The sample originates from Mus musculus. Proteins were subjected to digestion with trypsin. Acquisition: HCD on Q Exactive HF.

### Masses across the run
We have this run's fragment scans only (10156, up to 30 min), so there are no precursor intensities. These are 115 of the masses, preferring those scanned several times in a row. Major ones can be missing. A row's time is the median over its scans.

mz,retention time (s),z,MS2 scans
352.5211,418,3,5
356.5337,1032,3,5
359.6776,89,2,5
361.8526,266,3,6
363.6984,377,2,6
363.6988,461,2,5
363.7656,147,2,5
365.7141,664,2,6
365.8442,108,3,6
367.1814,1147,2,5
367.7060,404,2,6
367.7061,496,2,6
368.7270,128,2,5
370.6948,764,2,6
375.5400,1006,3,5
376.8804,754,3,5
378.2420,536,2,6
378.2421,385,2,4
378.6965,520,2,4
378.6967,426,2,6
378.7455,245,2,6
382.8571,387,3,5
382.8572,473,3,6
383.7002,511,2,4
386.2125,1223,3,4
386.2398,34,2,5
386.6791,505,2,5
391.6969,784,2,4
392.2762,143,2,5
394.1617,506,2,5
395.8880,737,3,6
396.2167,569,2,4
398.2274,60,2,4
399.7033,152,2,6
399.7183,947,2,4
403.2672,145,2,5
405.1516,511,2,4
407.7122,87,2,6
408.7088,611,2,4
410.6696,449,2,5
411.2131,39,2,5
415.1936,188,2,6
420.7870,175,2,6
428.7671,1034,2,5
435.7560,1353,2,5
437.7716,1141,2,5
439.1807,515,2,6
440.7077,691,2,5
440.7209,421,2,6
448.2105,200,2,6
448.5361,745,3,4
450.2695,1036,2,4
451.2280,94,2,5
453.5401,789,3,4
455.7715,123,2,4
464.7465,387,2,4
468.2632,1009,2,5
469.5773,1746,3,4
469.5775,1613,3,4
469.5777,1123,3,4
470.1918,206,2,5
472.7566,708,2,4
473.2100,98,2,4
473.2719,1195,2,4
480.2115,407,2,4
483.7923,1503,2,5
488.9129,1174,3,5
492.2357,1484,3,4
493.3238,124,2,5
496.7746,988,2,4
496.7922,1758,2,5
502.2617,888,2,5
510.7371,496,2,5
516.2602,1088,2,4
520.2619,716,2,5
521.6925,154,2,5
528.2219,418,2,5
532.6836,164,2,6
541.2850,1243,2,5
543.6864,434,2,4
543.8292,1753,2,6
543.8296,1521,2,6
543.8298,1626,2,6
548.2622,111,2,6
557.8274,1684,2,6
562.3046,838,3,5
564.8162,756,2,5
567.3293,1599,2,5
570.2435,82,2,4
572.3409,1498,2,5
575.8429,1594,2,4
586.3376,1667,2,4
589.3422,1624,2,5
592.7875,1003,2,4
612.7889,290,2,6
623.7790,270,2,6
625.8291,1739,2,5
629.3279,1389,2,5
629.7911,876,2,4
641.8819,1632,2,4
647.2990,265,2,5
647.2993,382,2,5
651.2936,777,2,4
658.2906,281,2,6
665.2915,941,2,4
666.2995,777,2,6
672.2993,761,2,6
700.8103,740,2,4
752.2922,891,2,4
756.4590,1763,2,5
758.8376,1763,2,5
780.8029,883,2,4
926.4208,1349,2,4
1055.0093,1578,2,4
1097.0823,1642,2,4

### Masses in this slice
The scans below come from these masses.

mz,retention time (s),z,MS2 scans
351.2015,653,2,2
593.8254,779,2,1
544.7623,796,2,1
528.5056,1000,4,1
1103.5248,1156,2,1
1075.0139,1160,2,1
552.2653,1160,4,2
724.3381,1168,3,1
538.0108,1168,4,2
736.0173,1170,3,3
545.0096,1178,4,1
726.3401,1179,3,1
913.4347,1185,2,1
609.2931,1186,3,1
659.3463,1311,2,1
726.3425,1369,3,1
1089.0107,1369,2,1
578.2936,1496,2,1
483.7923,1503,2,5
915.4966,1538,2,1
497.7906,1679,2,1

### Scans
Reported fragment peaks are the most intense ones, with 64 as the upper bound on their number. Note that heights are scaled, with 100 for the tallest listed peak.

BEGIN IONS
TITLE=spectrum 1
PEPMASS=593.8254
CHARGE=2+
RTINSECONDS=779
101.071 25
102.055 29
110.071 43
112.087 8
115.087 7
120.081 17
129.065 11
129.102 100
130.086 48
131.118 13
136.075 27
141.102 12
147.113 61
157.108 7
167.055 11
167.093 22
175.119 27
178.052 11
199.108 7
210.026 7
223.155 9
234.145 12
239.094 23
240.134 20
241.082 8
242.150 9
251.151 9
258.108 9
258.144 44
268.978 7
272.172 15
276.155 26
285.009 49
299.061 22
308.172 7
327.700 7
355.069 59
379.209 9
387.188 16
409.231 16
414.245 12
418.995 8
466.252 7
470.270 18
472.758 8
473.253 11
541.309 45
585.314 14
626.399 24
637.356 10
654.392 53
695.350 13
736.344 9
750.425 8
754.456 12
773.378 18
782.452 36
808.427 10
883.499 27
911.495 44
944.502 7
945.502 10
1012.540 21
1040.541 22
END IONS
Assigned peaks: 101.071 imm. Q; 102.055 imm. E; 112.087 imm. R-17; 129.102 y1-18; 130.086 y1-17; 147.113 y1; 258.144 y2-18; 276.155 y2; 327.700 b6^2; 387.188 y3-18; 470.270 b4; 541.309 b5; 585.314 parent-17^2; 626.399 a6; 654.392 b6; 754.456 a7; 782.452 b7; 883.499 a8; 911.495 b8; 1012.540 a9; 1040.541 b9
Match: RALEALQEEK (prob. 0.99)

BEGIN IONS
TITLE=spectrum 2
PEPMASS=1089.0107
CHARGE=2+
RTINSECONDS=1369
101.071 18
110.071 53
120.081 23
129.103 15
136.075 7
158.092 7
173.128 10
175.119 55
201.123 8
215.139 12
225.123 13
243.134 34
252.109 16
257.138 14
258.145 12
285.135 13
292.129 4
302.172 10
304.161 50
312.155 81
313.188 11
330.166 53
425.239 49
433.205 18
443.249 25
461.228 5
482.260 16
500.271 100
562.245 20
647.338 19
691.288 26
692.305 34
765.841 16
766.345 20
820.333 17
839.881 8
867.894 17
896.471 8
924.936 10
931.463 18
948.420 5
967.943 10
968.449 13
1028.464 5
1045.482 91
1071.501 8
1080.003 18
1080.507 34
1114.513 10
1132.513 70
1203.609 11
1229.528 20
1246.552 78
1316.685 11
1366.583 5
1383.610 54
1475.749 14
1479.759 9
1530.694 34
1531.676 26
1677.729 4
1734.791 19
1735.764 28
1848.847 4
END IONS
Assigned peaks: 110.071 imm. H; 120.081 imm. F; 158.092 y1-17; 173.128 int LS-28; 175.119 y1; 201.123 int LS; 215.139 a2; 225.123 b2-18; 243.134 b2; 252.109 int HN; 257.138 int FH-28; 258.145 int KE; 285.135 int FH; 302.172 a3; 304.161 y2; 312.155 b3-18; 313.188 int SPK; 330.166 b3; 425.239 b4-18; 433.205 y3; 443.249 b4; 482.260 b5-18; 500.271 b5; 562.245 y4; 647.338 b6; 691.288 y5; 692.305 y11^2; 765.841 y12^2; 766.345 y12^2 iso1; 820.333 y6; 867.894 y14^2; 931.463 b8; 948.420 y7; 967.943 y16^2; 968.449 y16^2 iso1; 1028.464 b9-17; 1045.482 y8; 1080.003 parent-18^2; 1080.507 parent-17^2; 1114.513 b10-18; 1132.513 y9; 1229.528 y10-17; 1246.552 y10; 1366.583 y11-17; 1383.610 y11; 1530.694 y12; 1677.729 y13; 1734.791 y14
Match: (fo)-TLSLGFFHNSPKEEEEER (prob. 0.90)

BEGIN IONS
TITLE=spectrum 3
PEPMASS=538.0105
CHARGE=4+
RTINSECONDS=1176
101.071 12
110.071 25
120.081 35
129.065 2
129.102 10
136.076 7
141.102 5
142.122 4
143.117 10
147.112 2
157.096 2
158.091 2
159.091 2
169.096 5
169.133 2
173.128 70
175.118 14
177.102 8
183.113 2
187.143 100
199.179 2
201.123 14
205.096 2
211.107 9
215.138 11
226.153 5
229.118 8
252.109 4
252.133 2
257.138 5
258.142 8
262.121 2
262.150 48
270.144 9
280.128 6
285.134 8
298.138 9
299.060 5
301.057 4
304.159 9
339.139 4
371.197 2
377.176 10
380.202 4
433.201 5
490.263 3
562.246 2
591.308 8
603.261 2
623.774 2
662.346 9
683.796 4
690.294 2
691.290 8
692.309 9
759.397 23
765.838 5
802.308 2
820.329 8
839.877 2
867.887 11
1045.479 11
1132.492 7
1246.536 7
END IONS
Compared with scan 2, the neutral mass is about 27.99 Da lighter. The peaks in common include that scan's y5, y6, y8, y9, y10, y11^2, y12^2 and y14^2. Moved by the same mass: that scan's b2 to 215.138.
Assigned peaks: 110.071 imm. H; 120.081 imm. F; 158.091 y1-17; 173.128 int LS-28; 175.118 y1; 177.102 int GF-28; 183.113 int LS-18; 187.143 a2; 201.123 int LS; 205.096 int GF; 215.138 b2; 226.153 int PK; 252.109 int HN; 257.138 int FH-28; 258.142 int KE; 285.134 int FH; 304.159 y2; 339.139 int HNS; 433.201 y3; 562.246 y4; 623.774 y10^2; 683.796 y11-17^2; 691.290 y5; 692.309 y11^2; 765.838 y12^2; 802.308 y6-18; 820.329 y6; 867.887 y14^2; 1045.479 y8; 1132.492 y9; 1246.536 y10
Match: TLSLGFFHNSPKEEEEER (prob. 0.99)

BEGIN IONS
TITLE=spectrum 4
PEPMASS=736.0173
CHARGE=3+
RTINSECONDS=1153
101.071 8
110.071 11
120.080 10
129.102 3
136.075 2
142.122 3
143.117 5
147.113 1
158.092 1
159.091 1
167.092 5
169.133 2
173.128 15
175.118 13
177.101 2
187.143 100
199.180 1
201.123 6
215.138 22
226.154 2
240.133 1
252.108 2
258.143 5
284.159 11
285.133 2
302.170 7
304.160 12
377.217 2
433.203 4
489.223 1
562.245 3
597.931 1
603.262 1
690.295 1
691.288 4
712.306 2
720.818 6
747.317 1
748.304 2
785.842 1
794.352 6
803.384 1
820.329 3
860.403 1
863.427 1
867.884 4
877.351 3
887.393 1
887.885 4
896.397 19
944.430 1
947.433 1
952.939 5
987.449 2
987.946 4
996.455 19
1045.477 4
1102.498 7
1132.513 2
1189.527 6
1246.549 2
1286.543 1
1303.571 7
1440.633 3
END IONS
Assigned peaks: 110.071 imm. H; 120.080 imm. F; 158.092 y1-17; 173.128 int LS-28; 175.118 y1; 187.143 a2; 201.123 int LS; 215.138 b2; 240.133 int SLG-18; 252.108 int HN; 258.143 int SLG; 284.159 b3-18; 285.133 int FH; 302.170 b3; 304.160 y2; 433.203 y3; 489.223 int GFFH; 562.245 y4; 691.288 y5; 712.306 y11-17^2; 720.818 y11^2; 785.842 y12-17^2; 794.352 y12^2; 820.329 y6; 867.884 y13^2; 887.393 y14-18^2; 887.885 y14-17^2; 896.397 y14^2; 944.430 y15-17^2; 952.939 y15^2; 987.946 y16-17^2; 996.455 y16^2; 1102.498 y8; 1189.527 y9; 1286.543 y10-17; 1303.571 y10; 1440.633 y11
Match: TLSLGFFHNSPK(cam)EEEEER (prob. 0.45); TLSLGFFHNSPKE(cam)EEEER (prob. 0.20); TLSLGFFHNSPKEE(cam)EEER (prob. 0.05)

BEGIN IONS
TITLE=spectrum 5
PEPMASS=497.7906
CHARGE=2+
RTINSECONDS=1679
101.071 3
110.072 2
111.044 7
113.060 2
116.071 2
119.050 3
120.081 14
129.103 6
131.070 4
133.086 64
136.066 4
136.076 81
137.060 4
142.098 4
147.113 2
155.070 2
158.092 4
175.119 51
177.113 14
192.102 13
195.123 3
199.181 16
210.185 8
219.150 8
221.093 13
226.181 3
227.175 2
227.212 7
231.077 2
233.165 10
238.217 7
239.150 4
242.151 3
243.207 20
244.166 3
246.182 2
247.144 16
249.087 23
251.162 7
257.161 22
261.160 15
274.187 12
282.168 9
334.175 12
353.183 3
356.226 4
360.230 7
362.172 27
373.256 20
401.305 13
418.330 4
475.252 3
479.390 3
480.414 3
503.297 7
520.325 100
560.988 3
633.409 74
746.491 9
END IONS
Assigned peaks: 120.081 imm. F; 136.076 imm. Y; 158.092 y1-17; 175.119 y1; 199.181 int LI-28; 219.150 int FV-28; 221.093 a2; 227.175 int LI; 231.077 b2-18; 233.165 int IF-28; 247.144 int FV; 249.087 b2; 257.161 y2-17; 261.160 int IF; 274.187 y2; 334.175 a3; 356.226 y3-17; 360.230 int IFV; 362.172 b3; 373.256 y3; 475.252 b4; 503.297 y4-17; 520.325 y4; 633.409 y5; 746.491 y6
Match: (fo)-GYLIFVVR (prob. 0.90)

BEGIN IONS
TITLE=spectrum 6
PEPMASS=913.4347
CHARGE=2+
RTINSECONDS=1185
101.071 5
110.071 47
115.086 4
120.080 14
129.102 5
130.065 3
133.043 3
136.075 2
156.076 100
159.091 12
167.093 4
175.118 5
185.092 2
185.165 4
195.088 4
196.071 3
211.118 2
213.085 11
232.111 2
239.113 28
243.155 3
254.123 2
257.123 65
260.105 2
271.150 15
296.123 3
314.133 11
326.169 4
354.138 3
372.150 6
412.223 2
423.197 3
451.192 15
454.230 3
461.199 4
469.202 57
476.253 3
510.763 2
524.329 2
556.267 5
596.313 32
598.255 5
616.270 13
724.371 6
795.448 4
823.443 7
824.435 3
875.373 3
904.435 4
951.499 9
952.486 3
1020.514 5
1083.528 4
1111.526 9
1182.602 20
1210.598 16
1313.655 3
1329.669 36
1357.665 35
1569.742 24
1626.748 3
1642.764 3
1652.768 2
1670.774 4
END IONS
Assigned peaks: 101.071 imm. Q; 110.071 imm. H; 120.080 imm. F; 133.043 imm. C(cam); 156.076 y1; 185.092 int PD-28; 213.085 int PD; 232.111 int C(cam)V-28; 239.113 y2-18; 243.155 a3; 254.123 b3-17; 257.123 y2; 260.105 int C(cam)V; 271.150 b3; 296.123 int PDT-18; 314.133 int PDT; 326.169 int PLD; 354.138 y3-18; 372.150 y3; 412.223 b8^2; 451.192 y4-18; 454.230 int PLDQ; 461.199 int FPDT; 469.202 y4; 476.253 b9^2; 556.267 b10^2; 596.313 b6; 598.255 y5-18; 616.270 y5; 724.371 b7; 795.448 a8; 823.443 b8; 875.373 y7; 904.435 parent-18^2; 951.499 b9; 1083.528 a10; 1111.526 b10; 1182.602 a11; 1210.598 b11; 1329.669 a12; 1357.665 b12; 1569.742 b14; 1652.768 b15-18
Match: GGRPLDQVQC(cam)VFPDTH (prob. 0.99)

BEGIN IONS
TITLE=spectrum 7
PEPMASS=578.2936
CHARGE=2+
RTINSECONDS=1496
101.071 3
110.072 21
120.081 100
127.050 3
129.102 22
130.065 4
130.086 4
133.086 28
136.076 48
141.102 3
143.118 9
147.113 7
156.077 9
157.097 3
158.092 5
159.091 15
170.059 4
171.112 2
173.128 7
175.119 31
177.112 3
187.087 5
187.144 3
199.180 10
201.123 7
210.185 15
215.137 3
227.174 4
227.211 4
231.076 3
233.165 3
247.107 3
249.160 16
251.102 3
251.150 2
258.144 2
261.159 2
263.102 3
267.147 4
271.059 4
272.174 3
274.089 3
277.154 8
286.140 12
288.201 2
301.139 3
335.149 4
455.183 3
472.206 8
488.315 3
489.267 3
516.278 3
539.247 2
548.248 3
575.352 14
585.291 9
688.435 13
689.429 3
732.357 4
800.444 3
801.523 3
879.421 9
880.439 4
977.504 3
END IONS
Assigned peaks: 110.072 imm. H; 120.081 imm. F; 136.076 imm. Y; 158.092 y1-17; 175.119 y1; 233.165 int LF-28; 249.160 a2; 251.150 int IH; 261.159 int LF; 277.154 b2; 335.149 y2; 455.183 y3-17; 472.206 y3; 585.291 y4; 732.357 y5; 879.421 y6
Match: YLFFIHC(cam)R (prob. 0.99)

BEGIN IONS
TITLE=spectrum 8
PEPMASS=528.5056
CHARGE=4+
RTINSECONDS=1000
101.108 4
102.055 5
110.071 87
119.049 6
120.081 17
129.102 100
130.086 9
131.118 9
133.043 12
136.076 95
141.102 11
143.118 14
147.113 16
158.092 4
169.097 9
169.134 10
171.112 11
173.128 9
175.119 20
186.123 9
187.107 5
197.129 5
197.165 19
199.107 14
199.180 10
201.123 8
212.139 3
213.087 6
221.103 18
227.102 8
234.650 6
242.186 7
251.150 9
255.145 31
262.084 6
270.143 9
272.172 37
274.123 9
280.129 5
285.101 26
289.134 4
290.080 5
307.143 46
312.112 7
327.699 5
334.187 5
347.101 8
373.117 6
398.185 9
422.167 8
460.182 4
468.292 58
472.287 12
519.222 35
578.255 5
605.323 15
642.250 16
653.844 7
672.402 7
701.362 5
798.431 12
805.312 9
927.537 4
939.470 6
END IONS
Assigned peaks: 102.055 imm. E; 110.071 imm. H; 133.043 imm. C(cam); 136.076 imm. Y; 158.092 y1-17; 169.134 int PV-28; 175.119 y1; 186.123 y3^2; 197.129 int PV; 199.107 int PE-28; 221.103 b2-64; 227.102 int PE; 234.650 y4^2; 251.150 int HL; 255.145 y2-17; 272.172 y2; 274.123 int C(cam)I; 285.101 b2; 334.187 b3-64; 398.185 b3; 468.292 y4; 578.255 b5-64; 605.323 y10^2; 642.250 b5; 653.844 y11^2; 798.431 y7; 805.312 b6
Match: M(ox)HLEDYPPEK(cam)GC(cam)IPVPR (prob. 0.50); M(ox)HLEDYPPE(cam)KGC(cam)IPVPR (prob. 0.20)

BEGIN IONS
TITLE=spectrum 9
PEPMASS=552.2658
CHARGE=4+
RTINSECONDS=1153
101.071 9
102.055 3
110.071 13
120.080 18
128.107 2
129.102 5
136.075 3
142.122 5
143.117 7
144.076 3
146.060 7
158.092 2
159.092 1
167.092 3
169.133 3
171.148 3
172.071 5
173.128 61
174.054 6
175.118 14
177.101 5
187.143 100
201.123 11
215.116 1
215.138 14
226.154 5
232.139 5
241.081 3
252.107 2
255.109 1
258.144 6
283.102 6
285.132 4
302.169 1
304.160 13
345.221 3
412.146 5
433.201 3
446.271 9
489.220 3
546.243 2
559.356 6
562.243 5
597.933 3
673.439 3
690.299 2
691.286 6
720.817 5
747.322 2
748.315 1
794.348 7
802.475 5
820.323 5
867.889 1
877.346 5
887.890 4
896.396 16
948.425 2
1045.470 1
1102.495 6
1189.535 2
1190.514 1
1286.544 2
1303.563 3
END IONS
Assigned peaks: 102.055 imm. E; 110.071 imm. H; 120.080 imm. F; 158.092 y1-17; 173.128 int LS-28; 175.118 y1; 187.143 a2; 201.123 int LS; 215.138 b2; 252.107 int HN; 258.144 int SLG; 285.132 int FH; 302.169 b3; 304.160 y2; 433.201 y3; 489.220 int GFFH; 546.243 int FFHN; 562.243 y4; 597.933 y14^3; 691.286 y5; 720.817 y11^2; 794.348 y12^2; 820.323 y6; 867.889 y13^2; 887.890 y14-17^2; 896.396 y14^2; 1102.495 y8; 1189.535 y9; 1286.544 y10-17; 1303.563 y10
Match: TLSLGFFHNSPK(cam)EEEEER (prob. 0.40); TLSLGFFHNSPKE(cam)EEEER (prob. 0.25); TLSLGFFHNSPKEE(cam)EEER (prob. 0.05)

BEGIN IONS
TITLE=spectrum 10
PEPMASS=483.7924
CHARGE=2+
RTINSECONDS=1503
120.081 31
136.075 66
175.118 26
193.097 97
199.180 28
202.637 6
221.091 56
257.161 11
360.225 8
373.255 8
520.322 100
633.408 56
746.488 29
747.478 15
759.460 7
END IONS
Relative to scan 5, the neutral mass is about 28.00 Da lighter. The peaks in common include scan 5's y1, y3, y4, y5 and y6. Shifted by that mass: scan 5's b2 to 221.091.
Assigned peaks: 120.081 imm. F; 136.075 imm. Y; 175.118 y1; 193.097 a2; 221.091 b2; 257.161 y2-17; 360.225 int IFV; 373.255 y3; 520.322 y4; 633.408 y5; 746.488 y6
Match: GYLIFVVR (prob. 0.99)

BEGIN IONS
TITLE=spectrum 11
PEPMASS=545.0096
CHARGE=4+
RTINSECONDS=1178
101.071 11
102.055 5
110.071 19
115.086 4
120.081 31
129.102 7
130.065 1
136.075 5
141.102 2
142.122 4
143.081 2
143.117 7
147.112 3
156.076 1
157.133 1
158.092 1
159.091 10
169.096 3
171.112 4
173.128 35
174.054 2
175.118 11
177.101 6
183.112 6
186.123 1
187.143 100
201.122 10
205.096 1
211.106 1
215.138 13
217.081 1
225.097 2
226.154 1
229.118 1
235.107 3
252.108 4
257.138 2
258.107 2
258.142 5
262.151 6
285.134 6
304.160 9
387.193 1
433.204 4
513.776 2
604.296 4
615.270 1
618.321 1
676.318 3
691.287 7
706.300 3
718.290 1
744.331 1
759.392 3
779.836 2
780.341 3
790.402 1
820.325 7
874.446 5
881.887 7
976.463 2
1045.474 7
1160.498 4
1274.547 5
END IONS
The same neutral mass as scan 2, in a different charge state, but 3 min earlier. A modification may sit on another residue here, which would move the fragments between the two sites. Recurring here: scan 2's y1, y2, y3, y5, y6 and y8.
Assigned peaks: 102.055 imm. E; 110.071 imm. H; 120.081 imm. F; 143.117 int LG-28; 158.092 y1-17; 171.112 int LG; 173.128 int LS-28; 175.118 y1; 177.101 int GF-28; 183.112 int LS-18; 187.143 a2; 201.122 int LS; 205.096 int GF; 215.138 b2; 226.154 int PK; 252.108 int HN; 257.138 int FH-28; 258.142 int KE; 285.134 int FH; 304.160 y2; 433.204 y3; 691.287 y5; 706.300 y11^2; 779.836 y12^2; 820.325 y6; 881.887 y14^2; 1045.474 y8; 1160.498 y9; 1274.547 y10
Match: TLSLGFFHNS(fo)PKEEEEER (prob. 0.85)

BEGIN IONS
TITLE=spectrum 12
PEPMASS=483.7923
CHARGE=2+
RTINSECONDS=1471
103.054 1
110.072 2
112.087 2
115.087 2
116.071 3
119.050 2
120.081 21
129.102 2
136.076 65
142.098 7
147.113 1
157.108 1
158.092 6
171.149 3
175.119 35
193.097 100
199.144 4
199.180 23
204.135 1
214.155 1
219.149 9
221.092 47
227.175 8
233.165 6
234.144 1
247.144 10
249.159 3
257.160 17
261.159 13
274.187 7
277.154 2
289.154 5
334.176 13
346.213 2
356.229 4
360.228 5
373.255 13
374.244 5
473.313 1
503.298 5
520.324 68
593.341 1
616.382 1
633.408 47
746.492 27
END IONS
The same precursor as scan 10. Recurring here: that scan's b2, y1, y3, y4, y5 and y6.
Assigned peaks: 112.087 imm. R-17; 120.081 imm. F; 136.076 imm. Y; 157.108 y1-18; 158.092 y1-17; 171.149 int VV-28; 175.119 y1; 193.097 a2; 199.144 int VV; 199.180 int LI-28; 219.149 int FV-28; 221.092 b2; 227.175 int LI; 233.165 int IF-28; 247.144 int FV; 249.159 int YL-28; 257.160 y2-17; 261.159 int IF; 274.187 y2; 277.154 int YL; 334.176 b3; 346.213 int FVV; 356.229 y3-17; 360.228 int IFV; 373.255 y3; 374.244 int LIF; 473.313 int LIFV; 503.298 y4-17; 520.324 y4; 616.382 y5-17; 633.408 y5; 746.492 y6
Match: GYLIFVVR (prob. 0.99)

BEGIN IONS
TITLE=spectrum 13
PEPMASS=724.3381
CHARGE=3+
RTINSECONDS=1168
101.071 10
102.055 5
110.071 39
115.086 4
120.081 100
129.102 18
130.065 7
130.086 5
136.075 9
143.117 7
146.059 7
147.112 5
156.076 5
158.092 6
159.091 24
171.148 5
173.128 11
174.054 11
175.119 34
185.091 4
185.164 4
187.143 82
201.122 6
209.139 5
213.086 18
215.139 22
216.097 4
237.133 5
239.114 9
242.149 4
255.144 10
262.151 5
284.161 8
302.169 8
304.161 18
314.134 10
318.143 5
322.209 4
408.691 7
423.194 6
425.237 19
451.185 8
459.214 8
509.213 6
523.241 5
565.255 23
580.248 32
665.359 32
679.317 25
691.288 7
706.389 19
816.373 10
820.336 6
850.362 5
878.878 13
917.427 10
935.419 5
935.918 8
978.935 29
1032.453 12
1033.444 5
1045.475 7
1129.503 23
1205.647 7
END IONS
Assigned peaks: no assignments
Match: no reliable match

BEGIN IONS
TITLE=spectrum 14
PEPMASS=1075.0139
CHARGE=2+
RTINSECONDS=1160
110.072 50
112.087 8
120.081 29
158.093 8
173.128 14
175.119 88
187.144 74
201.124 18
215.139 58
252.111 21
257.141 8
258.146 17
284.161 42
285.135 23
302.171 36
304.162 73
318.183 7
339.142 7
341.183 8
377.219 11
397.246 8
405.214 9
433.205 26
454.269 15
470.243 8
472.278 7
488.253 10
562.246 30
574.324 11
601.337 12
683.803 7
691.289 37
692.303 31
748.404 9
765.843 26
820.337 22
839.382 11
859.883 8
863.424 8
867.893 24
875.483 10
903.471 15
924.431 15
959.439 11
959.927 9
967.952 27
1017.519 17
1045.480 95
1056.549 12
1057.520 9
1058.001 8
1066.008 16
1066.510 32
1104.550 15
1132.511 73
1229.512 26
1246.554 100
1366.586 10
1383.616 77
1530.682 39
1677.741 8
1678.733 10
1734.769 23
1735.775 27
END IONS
The same neutral mass as scan 3, in a different charge state and at about the same time. Recurring here: that scan's y5, y6, y8, y9, y10, y11^2, y12^2 and y14^2.
Assigned peaks: 110.072 imm. H; 112.087 imm. R-17; 120.081 imm. F; 158.093 y1-17; 173.128 int LS-28; 175.119 y1; 187.144 a2; 201.124 int LS; 215.139 b2; 252.111 int HN; 257.141 int FH-28; 258.146 int KE; 284.161 b3-18; 285.135 int FH; 302.171 b3; 304.162 y2; 318.183 int LGF; 339.142 int HNS; 397.246 b4-18; 405.214 int SLGF; 433.205 y3; 454.269 b5-18; 472.278 b5; 562.246 y4; 601.337 b6-18; 683.803 y11-17^2; 691.289 y5; 692.303 y11^2; 748.404 b7-18; 765.843 y12^2; 820.337 y6; 839.382 y13^2; 867.893 y14^2; 875.483 a8; 903.471 b8; 924.431 y15^2; 959.439 y16-17^2; 967.952 y16^2; 1017.519 b9; 1045.480 y8; 1066.008 parent-18^2; 1066.510 parent-17^2; 1104.550 b10; 1132.511 y9; 1246.554 y10; 1366.586 y11-17; 1383.616 y11; 1530.682 y12; 1677.741 y13; 1678.733 y13 iso1; 1734.769 y14; 1735.775 y14 iso1
Match: TLSLGFFHNSPKEEEEER (prob. 0.99)

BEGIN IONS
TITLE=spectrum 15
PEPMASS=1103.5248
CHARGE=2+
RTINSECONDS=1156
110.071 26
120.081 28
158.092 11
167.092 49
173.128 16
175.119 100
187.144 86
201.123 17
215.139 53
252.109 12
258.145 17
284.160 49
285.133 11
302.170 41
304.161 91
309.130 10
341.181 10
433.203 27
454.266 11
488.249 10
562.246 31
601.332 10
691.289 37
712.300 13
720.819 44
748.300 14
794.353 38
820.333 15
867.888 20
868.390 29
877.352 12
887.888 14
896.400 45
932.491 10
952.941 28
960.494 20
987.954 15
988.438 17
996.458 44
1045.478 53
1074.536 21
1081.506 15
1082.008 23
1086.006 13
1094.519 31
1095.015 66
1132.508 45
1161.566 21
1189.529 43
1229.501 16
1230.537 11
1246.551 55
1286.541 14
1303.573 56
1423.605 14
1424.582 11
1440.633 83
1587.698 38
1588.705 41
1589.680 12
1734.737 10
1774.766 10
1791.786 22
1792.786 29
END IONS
Relative to scan 14, this peptide measures about 57.02 Da heavier. Recurring here: scan 14's y2, y3, y4, y5, y6, y8, y9 and y10. Moved by the same mass, divided by the ion's charge: scan 14's b8 to 960.494, b9 to 1074.536, b10 to 1161.566, y11 to 1440.633, y11^2 to 720.819.
Assigned peaks: 110.071 imm. H; 120.081 imm. F; 158.092 y1-17; 173.128 int LS-28; 175.119 y1; 187.144 a2; 201.123 int LS; 215.139 b2; 258.145 int KE; 284.160 b3-18; 302.170 b3; 304.161 y2; 309.130 int H(cam)N; 433.203 y3; 454.266 b5-18; 562.246 y4; 601.332 b6-18; 691.289 y5; 712.300 y11-17^2; 720.819 y11^2; 794.353 y12^2; 820.333 y6; 867.888 y13^2; 868.390 y13^2 iso1; 887.888 y14-17^2; 896.400 y14^2; 932.491 a8; 952.941 y15^2; 960.494 b8; 996.458 y16^2; 1045.478 y8; 1074.536 b9; 1094.519 parent-18^2; 1095.015 parent-17^2; 1132.508 y9; 1161.566 b10; 1246.551 y10; 1423.605 y11-17; 1440.633 y11; 1587.698 y12; 1588.705 y12 iso1; 1774.766 y14-17; 1791.786 y14; 1792.786 y14 iso1
Match: TLSLGFFH(cam)NSPKEEEEER (prob. 0.90)

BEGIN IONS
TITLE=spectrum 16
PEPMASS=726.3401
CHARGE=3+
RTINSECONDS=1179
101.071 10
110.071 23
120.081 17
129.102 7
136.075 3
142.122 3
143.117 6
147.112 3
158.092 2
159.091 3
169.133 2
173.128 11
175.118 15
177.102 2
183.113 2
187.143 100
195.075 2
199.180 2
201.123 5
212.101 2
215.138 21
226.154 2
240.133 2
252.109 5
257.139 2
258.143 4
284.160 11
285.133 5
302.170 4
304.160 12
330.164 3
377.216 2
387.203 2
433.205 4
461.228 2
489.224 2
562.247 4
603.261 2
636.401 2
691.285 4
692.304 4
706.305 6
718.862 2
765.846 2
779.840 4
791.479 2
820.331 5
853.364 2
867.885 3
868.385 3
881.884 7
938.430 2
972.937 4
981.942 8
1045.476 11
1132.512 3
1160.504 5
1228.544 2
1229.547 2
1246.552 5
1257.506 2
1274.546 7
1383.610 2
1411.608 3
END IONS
The same neutral mass as scan 2, at another charge, but 3 min earlier. A modification may sit on another residue here, which would move the fragments between the two sites. Recurring here: scan 2's y1, y2, y3, y4, y5, y6 and y8.
Assigned peaks: 110.071 imm. H; 120.081 imm. F; 158.092 y1-17; 173.128 int LS-28; 175.118 y1; 183.113 int LS-18; 187.143 a2; 201.123 int LS; 215.138 b2; 226.154 int PK; 240.133 int KE-18; 252.109 int HN; 257.139 int FH-28; 258.143 int KE; 284.160 b3-18; 285.133 int FH; 302.170 b3; 304.160 y2; 433.205 y3; 489.224 int GFFH; 562.247 y4; 691.285 y5; 706.305 y11^2; 779.840 y12^2; 820.331 y6; 881.884 y14^2; 938.430 y15^2; 972.937 y16-18^2; 981.942 y16^2; 1045.476 y8; 1160.504 y9; 1274.546 y10; 1411.608 y11
Match: TLSLGFFHNS(fo)PKEEEEER (prob. 0.85)

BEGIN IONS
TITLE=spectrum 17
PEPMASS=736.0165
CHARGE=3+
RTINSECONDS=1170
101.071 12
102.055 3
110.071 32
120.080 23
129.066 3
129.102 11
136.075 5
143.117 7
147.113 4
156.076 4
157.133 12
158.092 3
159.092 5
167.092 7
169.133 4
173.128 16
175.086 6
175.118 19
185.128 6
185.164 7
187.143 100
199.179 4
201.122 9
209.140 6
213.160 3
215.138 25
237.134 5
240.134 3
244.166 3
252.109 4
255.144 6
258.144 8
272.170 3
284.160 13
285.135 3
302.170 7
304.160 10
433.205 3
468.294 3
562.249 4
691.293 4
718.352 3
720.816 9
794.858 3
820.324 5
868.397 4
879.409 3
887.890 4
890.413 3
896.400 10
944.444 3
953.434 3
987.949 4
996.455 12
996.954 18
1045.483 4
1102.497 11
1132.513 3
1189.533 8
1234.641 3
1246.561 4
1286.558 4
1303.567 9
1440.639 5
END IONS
The same neutral mass as scan 15, in a different charge state and at about the same time. A modification may sit on another residue here, which would move the fragments between the two sites. Shared peaks include that scan's y3, y4, y5, y6, y11, y11^2, y14^2 and y16^2.
Assigned peaks: 102.055 imm. E; 110.071 imm. H; 120.080 imm. F; 158.092 y1-17; 173.128 int LS-28; 175.118 y1; 187.143 a2; 201.122 int LS; 215.138 b2; 240.134 int SLG-18; 252.109 int HN; 258.144 int SLG; 284.160 b3-18; 285.135 int FH; 302.170 b3; 304.160 y2; 433.205 y3; 562.249 y4; 691.293 y5; 720.816 y11^2; 820.324 y6; 887.890 y14-17^2; 896.400 y14^2; 944.444 y15-17^2; 987.949 y16-17^2; 996.455 y16^2; 996.954 y16^2 iso1; 1102.497 y8; 1189.533 y9; 1286.558 y10-17; 1303.567 y10; 1440.639 y11
Match: TLSLGFFHNSPK(cam)EEEEER (prob. 0.70)

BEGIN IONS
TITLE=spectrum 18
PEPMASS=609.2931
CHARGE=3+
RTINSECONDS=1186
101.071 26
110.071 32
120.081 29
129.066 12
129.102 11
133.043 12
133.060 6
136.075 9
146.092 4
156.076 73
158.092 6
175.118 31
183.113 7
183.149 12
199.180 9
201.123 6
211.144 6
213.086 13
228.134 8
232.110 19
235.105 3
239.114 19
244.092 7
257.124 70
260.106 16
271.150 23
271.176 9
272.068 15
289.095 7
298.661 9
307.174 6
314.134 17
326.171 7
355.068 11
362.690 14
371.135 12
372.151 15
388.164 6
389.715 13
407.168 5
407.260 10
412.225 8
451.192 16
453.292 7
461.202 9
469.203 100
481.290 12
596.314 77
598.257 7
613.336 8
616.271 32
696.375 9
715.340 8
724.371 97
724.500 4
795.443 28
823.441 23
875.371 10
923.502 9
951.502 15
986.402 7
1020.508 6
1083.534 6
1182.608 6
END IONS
The same neutral mass as scan 6, in a different charge state and at about the same time. The peaks in common include scan 6's b8^2, b9, y1, y2, y3, y4, y5 and y7.
Assigned peaks: 101.071 imm. Q; 110.071 imm. H; 120.081 imm. F; 129.066 y2^2; 133.043 imm. C(cam); 156.076 y1; 183.149 int PL-28; 211.144 int PL; 213.086 int PD; 228.134 int QV; 232.110 int C(cam)V-28; 235.105 y4^2; 239.114 y2-18; 244.092 int DQ; 257.124 y2; 260.106 int C(cam)V; 271.150 b3; 289.095 int QC(cam); 298.661 b6^2; 314.134 int PDT; 326.171 int PLD; 362.690 b7^2; 372.151 y3; 388.164 int VQC(cam); 412.225 b8^2; 451.192 y4-18; 453.292 a5; 461.202 int FPDT; 469.203 y4; 481.290 b5; 596.314 b6; 598.257 y5-18; 616.271 y5; 696.375 a7; 715.340 y6; 724.371 b7; 795.443 a8; 823.441 b8; 875.371 y7; 923.502 a9; 951.502 b9; 986.402 y8-17
Match: GGRPLDQVQC(cam)VFPDTH (prob. 0.99)

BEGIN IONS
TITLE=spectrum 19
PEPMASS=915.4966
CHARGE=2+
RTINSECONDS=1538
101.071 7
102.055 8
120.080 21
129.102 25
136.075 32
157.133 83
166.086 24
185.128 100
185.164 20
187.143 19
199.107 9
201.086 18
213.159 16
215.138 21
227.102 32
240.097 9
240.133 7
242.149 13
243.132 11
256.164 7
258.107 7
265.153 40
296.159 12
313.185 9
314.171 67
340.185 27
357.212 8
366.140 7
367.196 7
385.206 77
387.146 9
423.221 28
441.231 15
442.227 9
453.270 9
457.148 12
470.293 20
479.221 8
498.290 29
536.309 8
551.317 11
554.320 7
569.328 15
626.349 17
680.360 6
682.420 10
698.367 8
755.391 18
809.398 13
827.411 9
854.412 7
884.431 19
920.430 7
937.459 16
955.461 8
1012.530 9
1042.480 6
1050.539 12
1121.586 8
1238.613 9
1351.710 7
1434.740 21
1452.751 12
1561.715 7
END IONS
Assigned peaks: 101.071 imm. Q; 102.055 imm. E; 120.080 imm. F; 157.133 a2; 166.086 y1; 185.128 b2; 185.164 int IV-28; 187.143 int LT-28; 199.107 int PE-28; 201.086 int EA; 213.159 int IV; 215.138 int LT; 227.102 int PE; 240.097 int QE-18; 242.149 int LQ; 243.132 int LE; 258.107 int QE; 265.153 y2; 296.159 b3-18; 313.185 int ALQ; 314.171 b3; 340.185 int PEL; 357.212 a4; 367.196 b4-18; 385.206 b4; 387.146 int QEE; 441.231 int PELT; 442.227 int EALQ; 470.293 a5; 498.290 b5; 554.320 int PELTI; 626.349 b6; 755.391 b7; 884.431 b8; 1012.530 b9; 1238.613 b11; 1351.710 b12; 1434.740 b13-18; 1452.751 b13
Match: ALEALQEEKPELTIVF (prob. 0.99)

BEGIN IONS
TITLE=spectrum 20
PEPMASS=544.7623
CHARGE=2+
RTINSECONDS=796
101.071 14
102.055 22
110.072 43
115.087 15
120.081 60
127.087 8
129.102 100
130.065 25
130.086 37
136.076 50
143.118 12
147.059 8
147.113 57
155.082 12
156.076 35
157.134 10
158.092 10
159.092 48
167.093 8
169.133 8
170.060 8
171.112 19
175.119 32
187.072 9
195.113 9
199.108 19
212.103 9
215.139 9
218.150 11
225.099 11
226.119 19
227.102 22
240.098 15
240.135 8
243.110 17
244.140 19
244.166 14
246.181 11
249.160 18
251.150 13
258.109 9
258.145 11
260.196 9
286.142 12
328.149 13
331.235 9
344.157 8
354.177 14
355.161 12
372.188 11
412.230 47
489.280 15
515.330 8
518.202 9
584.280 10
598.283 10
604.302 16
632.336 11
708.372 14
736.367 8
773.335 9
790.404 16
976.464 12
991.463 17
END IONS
Assigned peaks: 127.087 a2; 155.082 b2; 158.092 y1-17; 175.119 y1; 212.103 b3; 515.330 y4; 991.463 y9
Match: PGGC(cam)SDLLNR (prob. 0.70)

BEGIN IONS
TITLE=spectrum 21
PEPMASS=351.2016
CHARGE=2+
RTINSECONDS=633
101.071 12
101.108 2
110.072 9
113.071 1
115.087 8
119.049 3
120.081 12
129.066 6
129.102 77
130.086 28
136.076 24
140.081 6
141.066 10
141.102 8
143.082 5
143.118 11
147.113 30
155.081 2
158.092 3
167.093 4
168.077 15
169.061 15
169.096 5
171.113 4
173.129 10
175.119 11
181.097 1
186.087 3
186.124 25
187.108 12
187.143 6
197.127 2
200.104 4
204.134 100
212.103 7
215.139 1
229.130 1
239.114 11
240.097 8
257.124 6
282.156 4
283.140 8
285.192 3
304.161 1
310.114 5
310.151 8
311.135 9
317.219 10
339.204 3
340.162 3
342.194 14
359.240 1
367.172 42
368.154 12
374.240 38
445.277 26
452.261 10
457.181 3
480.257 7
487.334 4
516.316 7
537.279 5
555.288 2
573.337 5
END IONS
Assigned peaks: 101.071 a1; 101.108 imm. K; 115.087 int AA-28; 129.066 int GA; 129.102 y1-18; 130.086 y1-17; 143.082 int AA; 143.118 int GI-28; 147.113 y1; 158.092 a2; 168.077 b2-18; 169.061 b2-17; 171.113 int GI; 186.087 b2; 186.124 y2-18; 187.108 y2-17; 200.104 int GAA; 204.134 y2; 229.130 a3; 239.114 b3-18; 240.097 b3-17; 257.124 b3; 310.151 b4-18; 311.135 b4-17; 317.219 y3; 342.194 parent-18^2; 367.172 b5-18; 368.154 b5-17; 374.240 y4; 445.277 y5; 480.257 b6-18; 516.316 y6; 537.279 b7-18; 555.288 b7; 573.337 y7
Match: QGAAGIGK (prob. 0.99)

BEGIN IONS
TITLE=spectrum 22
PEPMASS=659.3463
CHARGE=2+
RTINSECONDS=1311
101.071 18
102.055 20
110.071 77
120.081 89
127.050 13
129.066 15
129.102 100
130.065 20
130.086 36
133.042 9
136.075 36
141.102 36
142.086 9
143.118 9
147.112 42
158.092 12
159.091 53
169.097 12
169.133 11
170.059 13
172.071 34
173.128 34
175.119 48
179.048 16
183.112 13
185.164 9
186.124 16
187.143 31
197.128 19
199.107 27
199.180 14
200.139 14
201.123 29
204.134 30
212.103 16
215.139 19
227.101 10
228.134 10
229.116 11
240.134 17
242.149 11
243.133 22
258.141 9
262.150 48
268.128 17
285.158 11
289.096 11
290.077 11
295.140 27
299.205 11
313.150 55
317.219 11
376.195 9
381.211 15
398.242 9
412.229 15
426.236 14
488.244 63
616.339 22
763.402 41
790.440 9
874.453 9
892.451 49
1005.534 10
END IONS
Assigned peaks: 102.055 imm. E; 120.081 imm. F; 142.086 b1; 158.092 y1-17; 175.119 y1; 199.107 b2; 262.150 y2; 285.158 a3; 295.140 b3-18; 313.150 b3; 398.242 a4; 426.236 b4; 488.244 y4; 616.339 y5; 763.402 y6; 892.451 y7; 1005.534 y8
Match: (fo)-LGNIEFKPESR (prob. 0.90)

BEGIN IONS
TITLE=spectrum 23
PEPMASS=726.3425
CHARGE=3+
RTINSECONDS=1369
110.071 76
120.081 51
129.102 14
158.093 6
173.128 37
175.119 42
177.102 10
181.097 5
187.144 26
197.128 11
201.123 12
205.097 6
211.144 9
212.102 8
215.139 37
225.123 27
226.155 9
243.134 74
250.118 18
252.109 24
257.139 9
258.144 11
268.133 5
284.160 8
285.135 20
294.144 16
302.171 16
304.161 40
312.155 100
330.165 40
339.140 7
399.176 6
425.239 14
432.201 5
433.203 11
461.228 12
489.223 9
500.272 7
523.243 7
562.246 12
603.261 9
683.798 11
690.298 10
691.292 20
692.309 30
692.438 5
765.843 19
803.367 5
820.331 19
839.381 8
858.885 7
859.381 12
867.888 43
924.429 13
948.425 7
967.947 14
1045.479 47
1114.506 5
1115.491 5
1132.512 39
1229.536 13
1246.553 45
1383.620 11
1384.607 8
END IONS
Same neutral mass as scan 2, at another charge and at about the same time. Recurring here: that scan's y8, y9, y10, y11, y11^2, y12^2, y14^2 and y16^2.
Assigned peaks: 110.071 imm. H; 120.081 imm. F; 158.093 y1-17; 173.128 int LS-28; 175.119 y1; 177.102 int GF-28; 201.123 int LS; 205.097 int GF; 215.139 a2; 225.123 b2-18; 226.155 int PK; 243.134 b2; 252.109 int HN; 257.139 int FH-28; 258.144 int KE; 285.135 int FH; 302.171 a3; 304.161 y2; 312.155 b3-18; 330.165 b3; 339.140 int HNS; 399.176 int FHN; 425.239 b4-18; 432.201 int FFH; 433.203 y3; 489.223 int GFFH; 500.272 b5; 523.243 y8^2; 562.246 y4; 683.798 y11-17^2; 691.292 y5; 692.309 y11^2; 765.843 y12^2; 820.331 y6; 839.381 y13^2; 858.885 y14-18^2; 859.381 y14-17^2; 867.888 y14^2; 924.429 y15^2; 948.425 y7; 967.947 y16^2; 1045.479 y8; 1114.506 y9-18; 1115.491 y9-17; 1132.512 y9; 1229.536 y10-17; 1246.553 y10; 1383.620 y11
Match: (fo)-TLSLGFFHNSPKEEEEER (prob. 0.85)

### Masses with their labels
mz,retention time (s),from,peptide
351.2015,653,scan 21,QGAAGIGK
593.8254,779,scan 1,RALEALQEEK
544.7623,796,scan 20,PGGC(cam)SDLLNR (uncertain)
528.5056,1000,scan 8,M(ox)HLEDYPPEK(cam)GC(cam)IPVPR (only a guess)
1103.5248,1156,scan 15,TLSLGFFH(cam)NSPKEEEEER
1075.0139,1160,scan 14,TLSLGFFHNSPKEEEEER
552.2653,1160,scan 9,TLSLGFFHNSPK(cam)EEEEER (only a guess)
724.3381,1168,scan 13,unknown
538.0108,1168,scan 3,TLSLGFFHNSPKEEEEER
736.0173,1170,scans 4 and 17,TLSLGFFHNSPK(cam)EEEEER (uncertain)
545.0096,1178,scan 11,TLSLGFFHNS(fo)PKEEEEER
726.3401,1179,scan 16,TLSLGFFHNS(fo)PKEEEEER
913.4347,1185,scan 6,GGRPLDQVQC(cam)VFPDTH
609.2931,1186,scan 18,GGRPLDQVQC(cam)VFPDTH
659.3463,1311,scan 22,(fo)-LGNIEFKPESR
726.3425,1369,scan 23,(fo)-TLSLGFFHNSPKEEEEER
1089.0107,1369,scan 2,(fo)-TLSLGFFHNSPKEEEEER
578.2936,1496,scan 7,YLFFIHC(cam)R
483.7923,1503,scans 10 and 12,GYLIFVVR
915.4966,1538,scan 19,ALEALQEEKPELTIVF
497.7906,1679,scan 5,(fo)-GYLIFVVR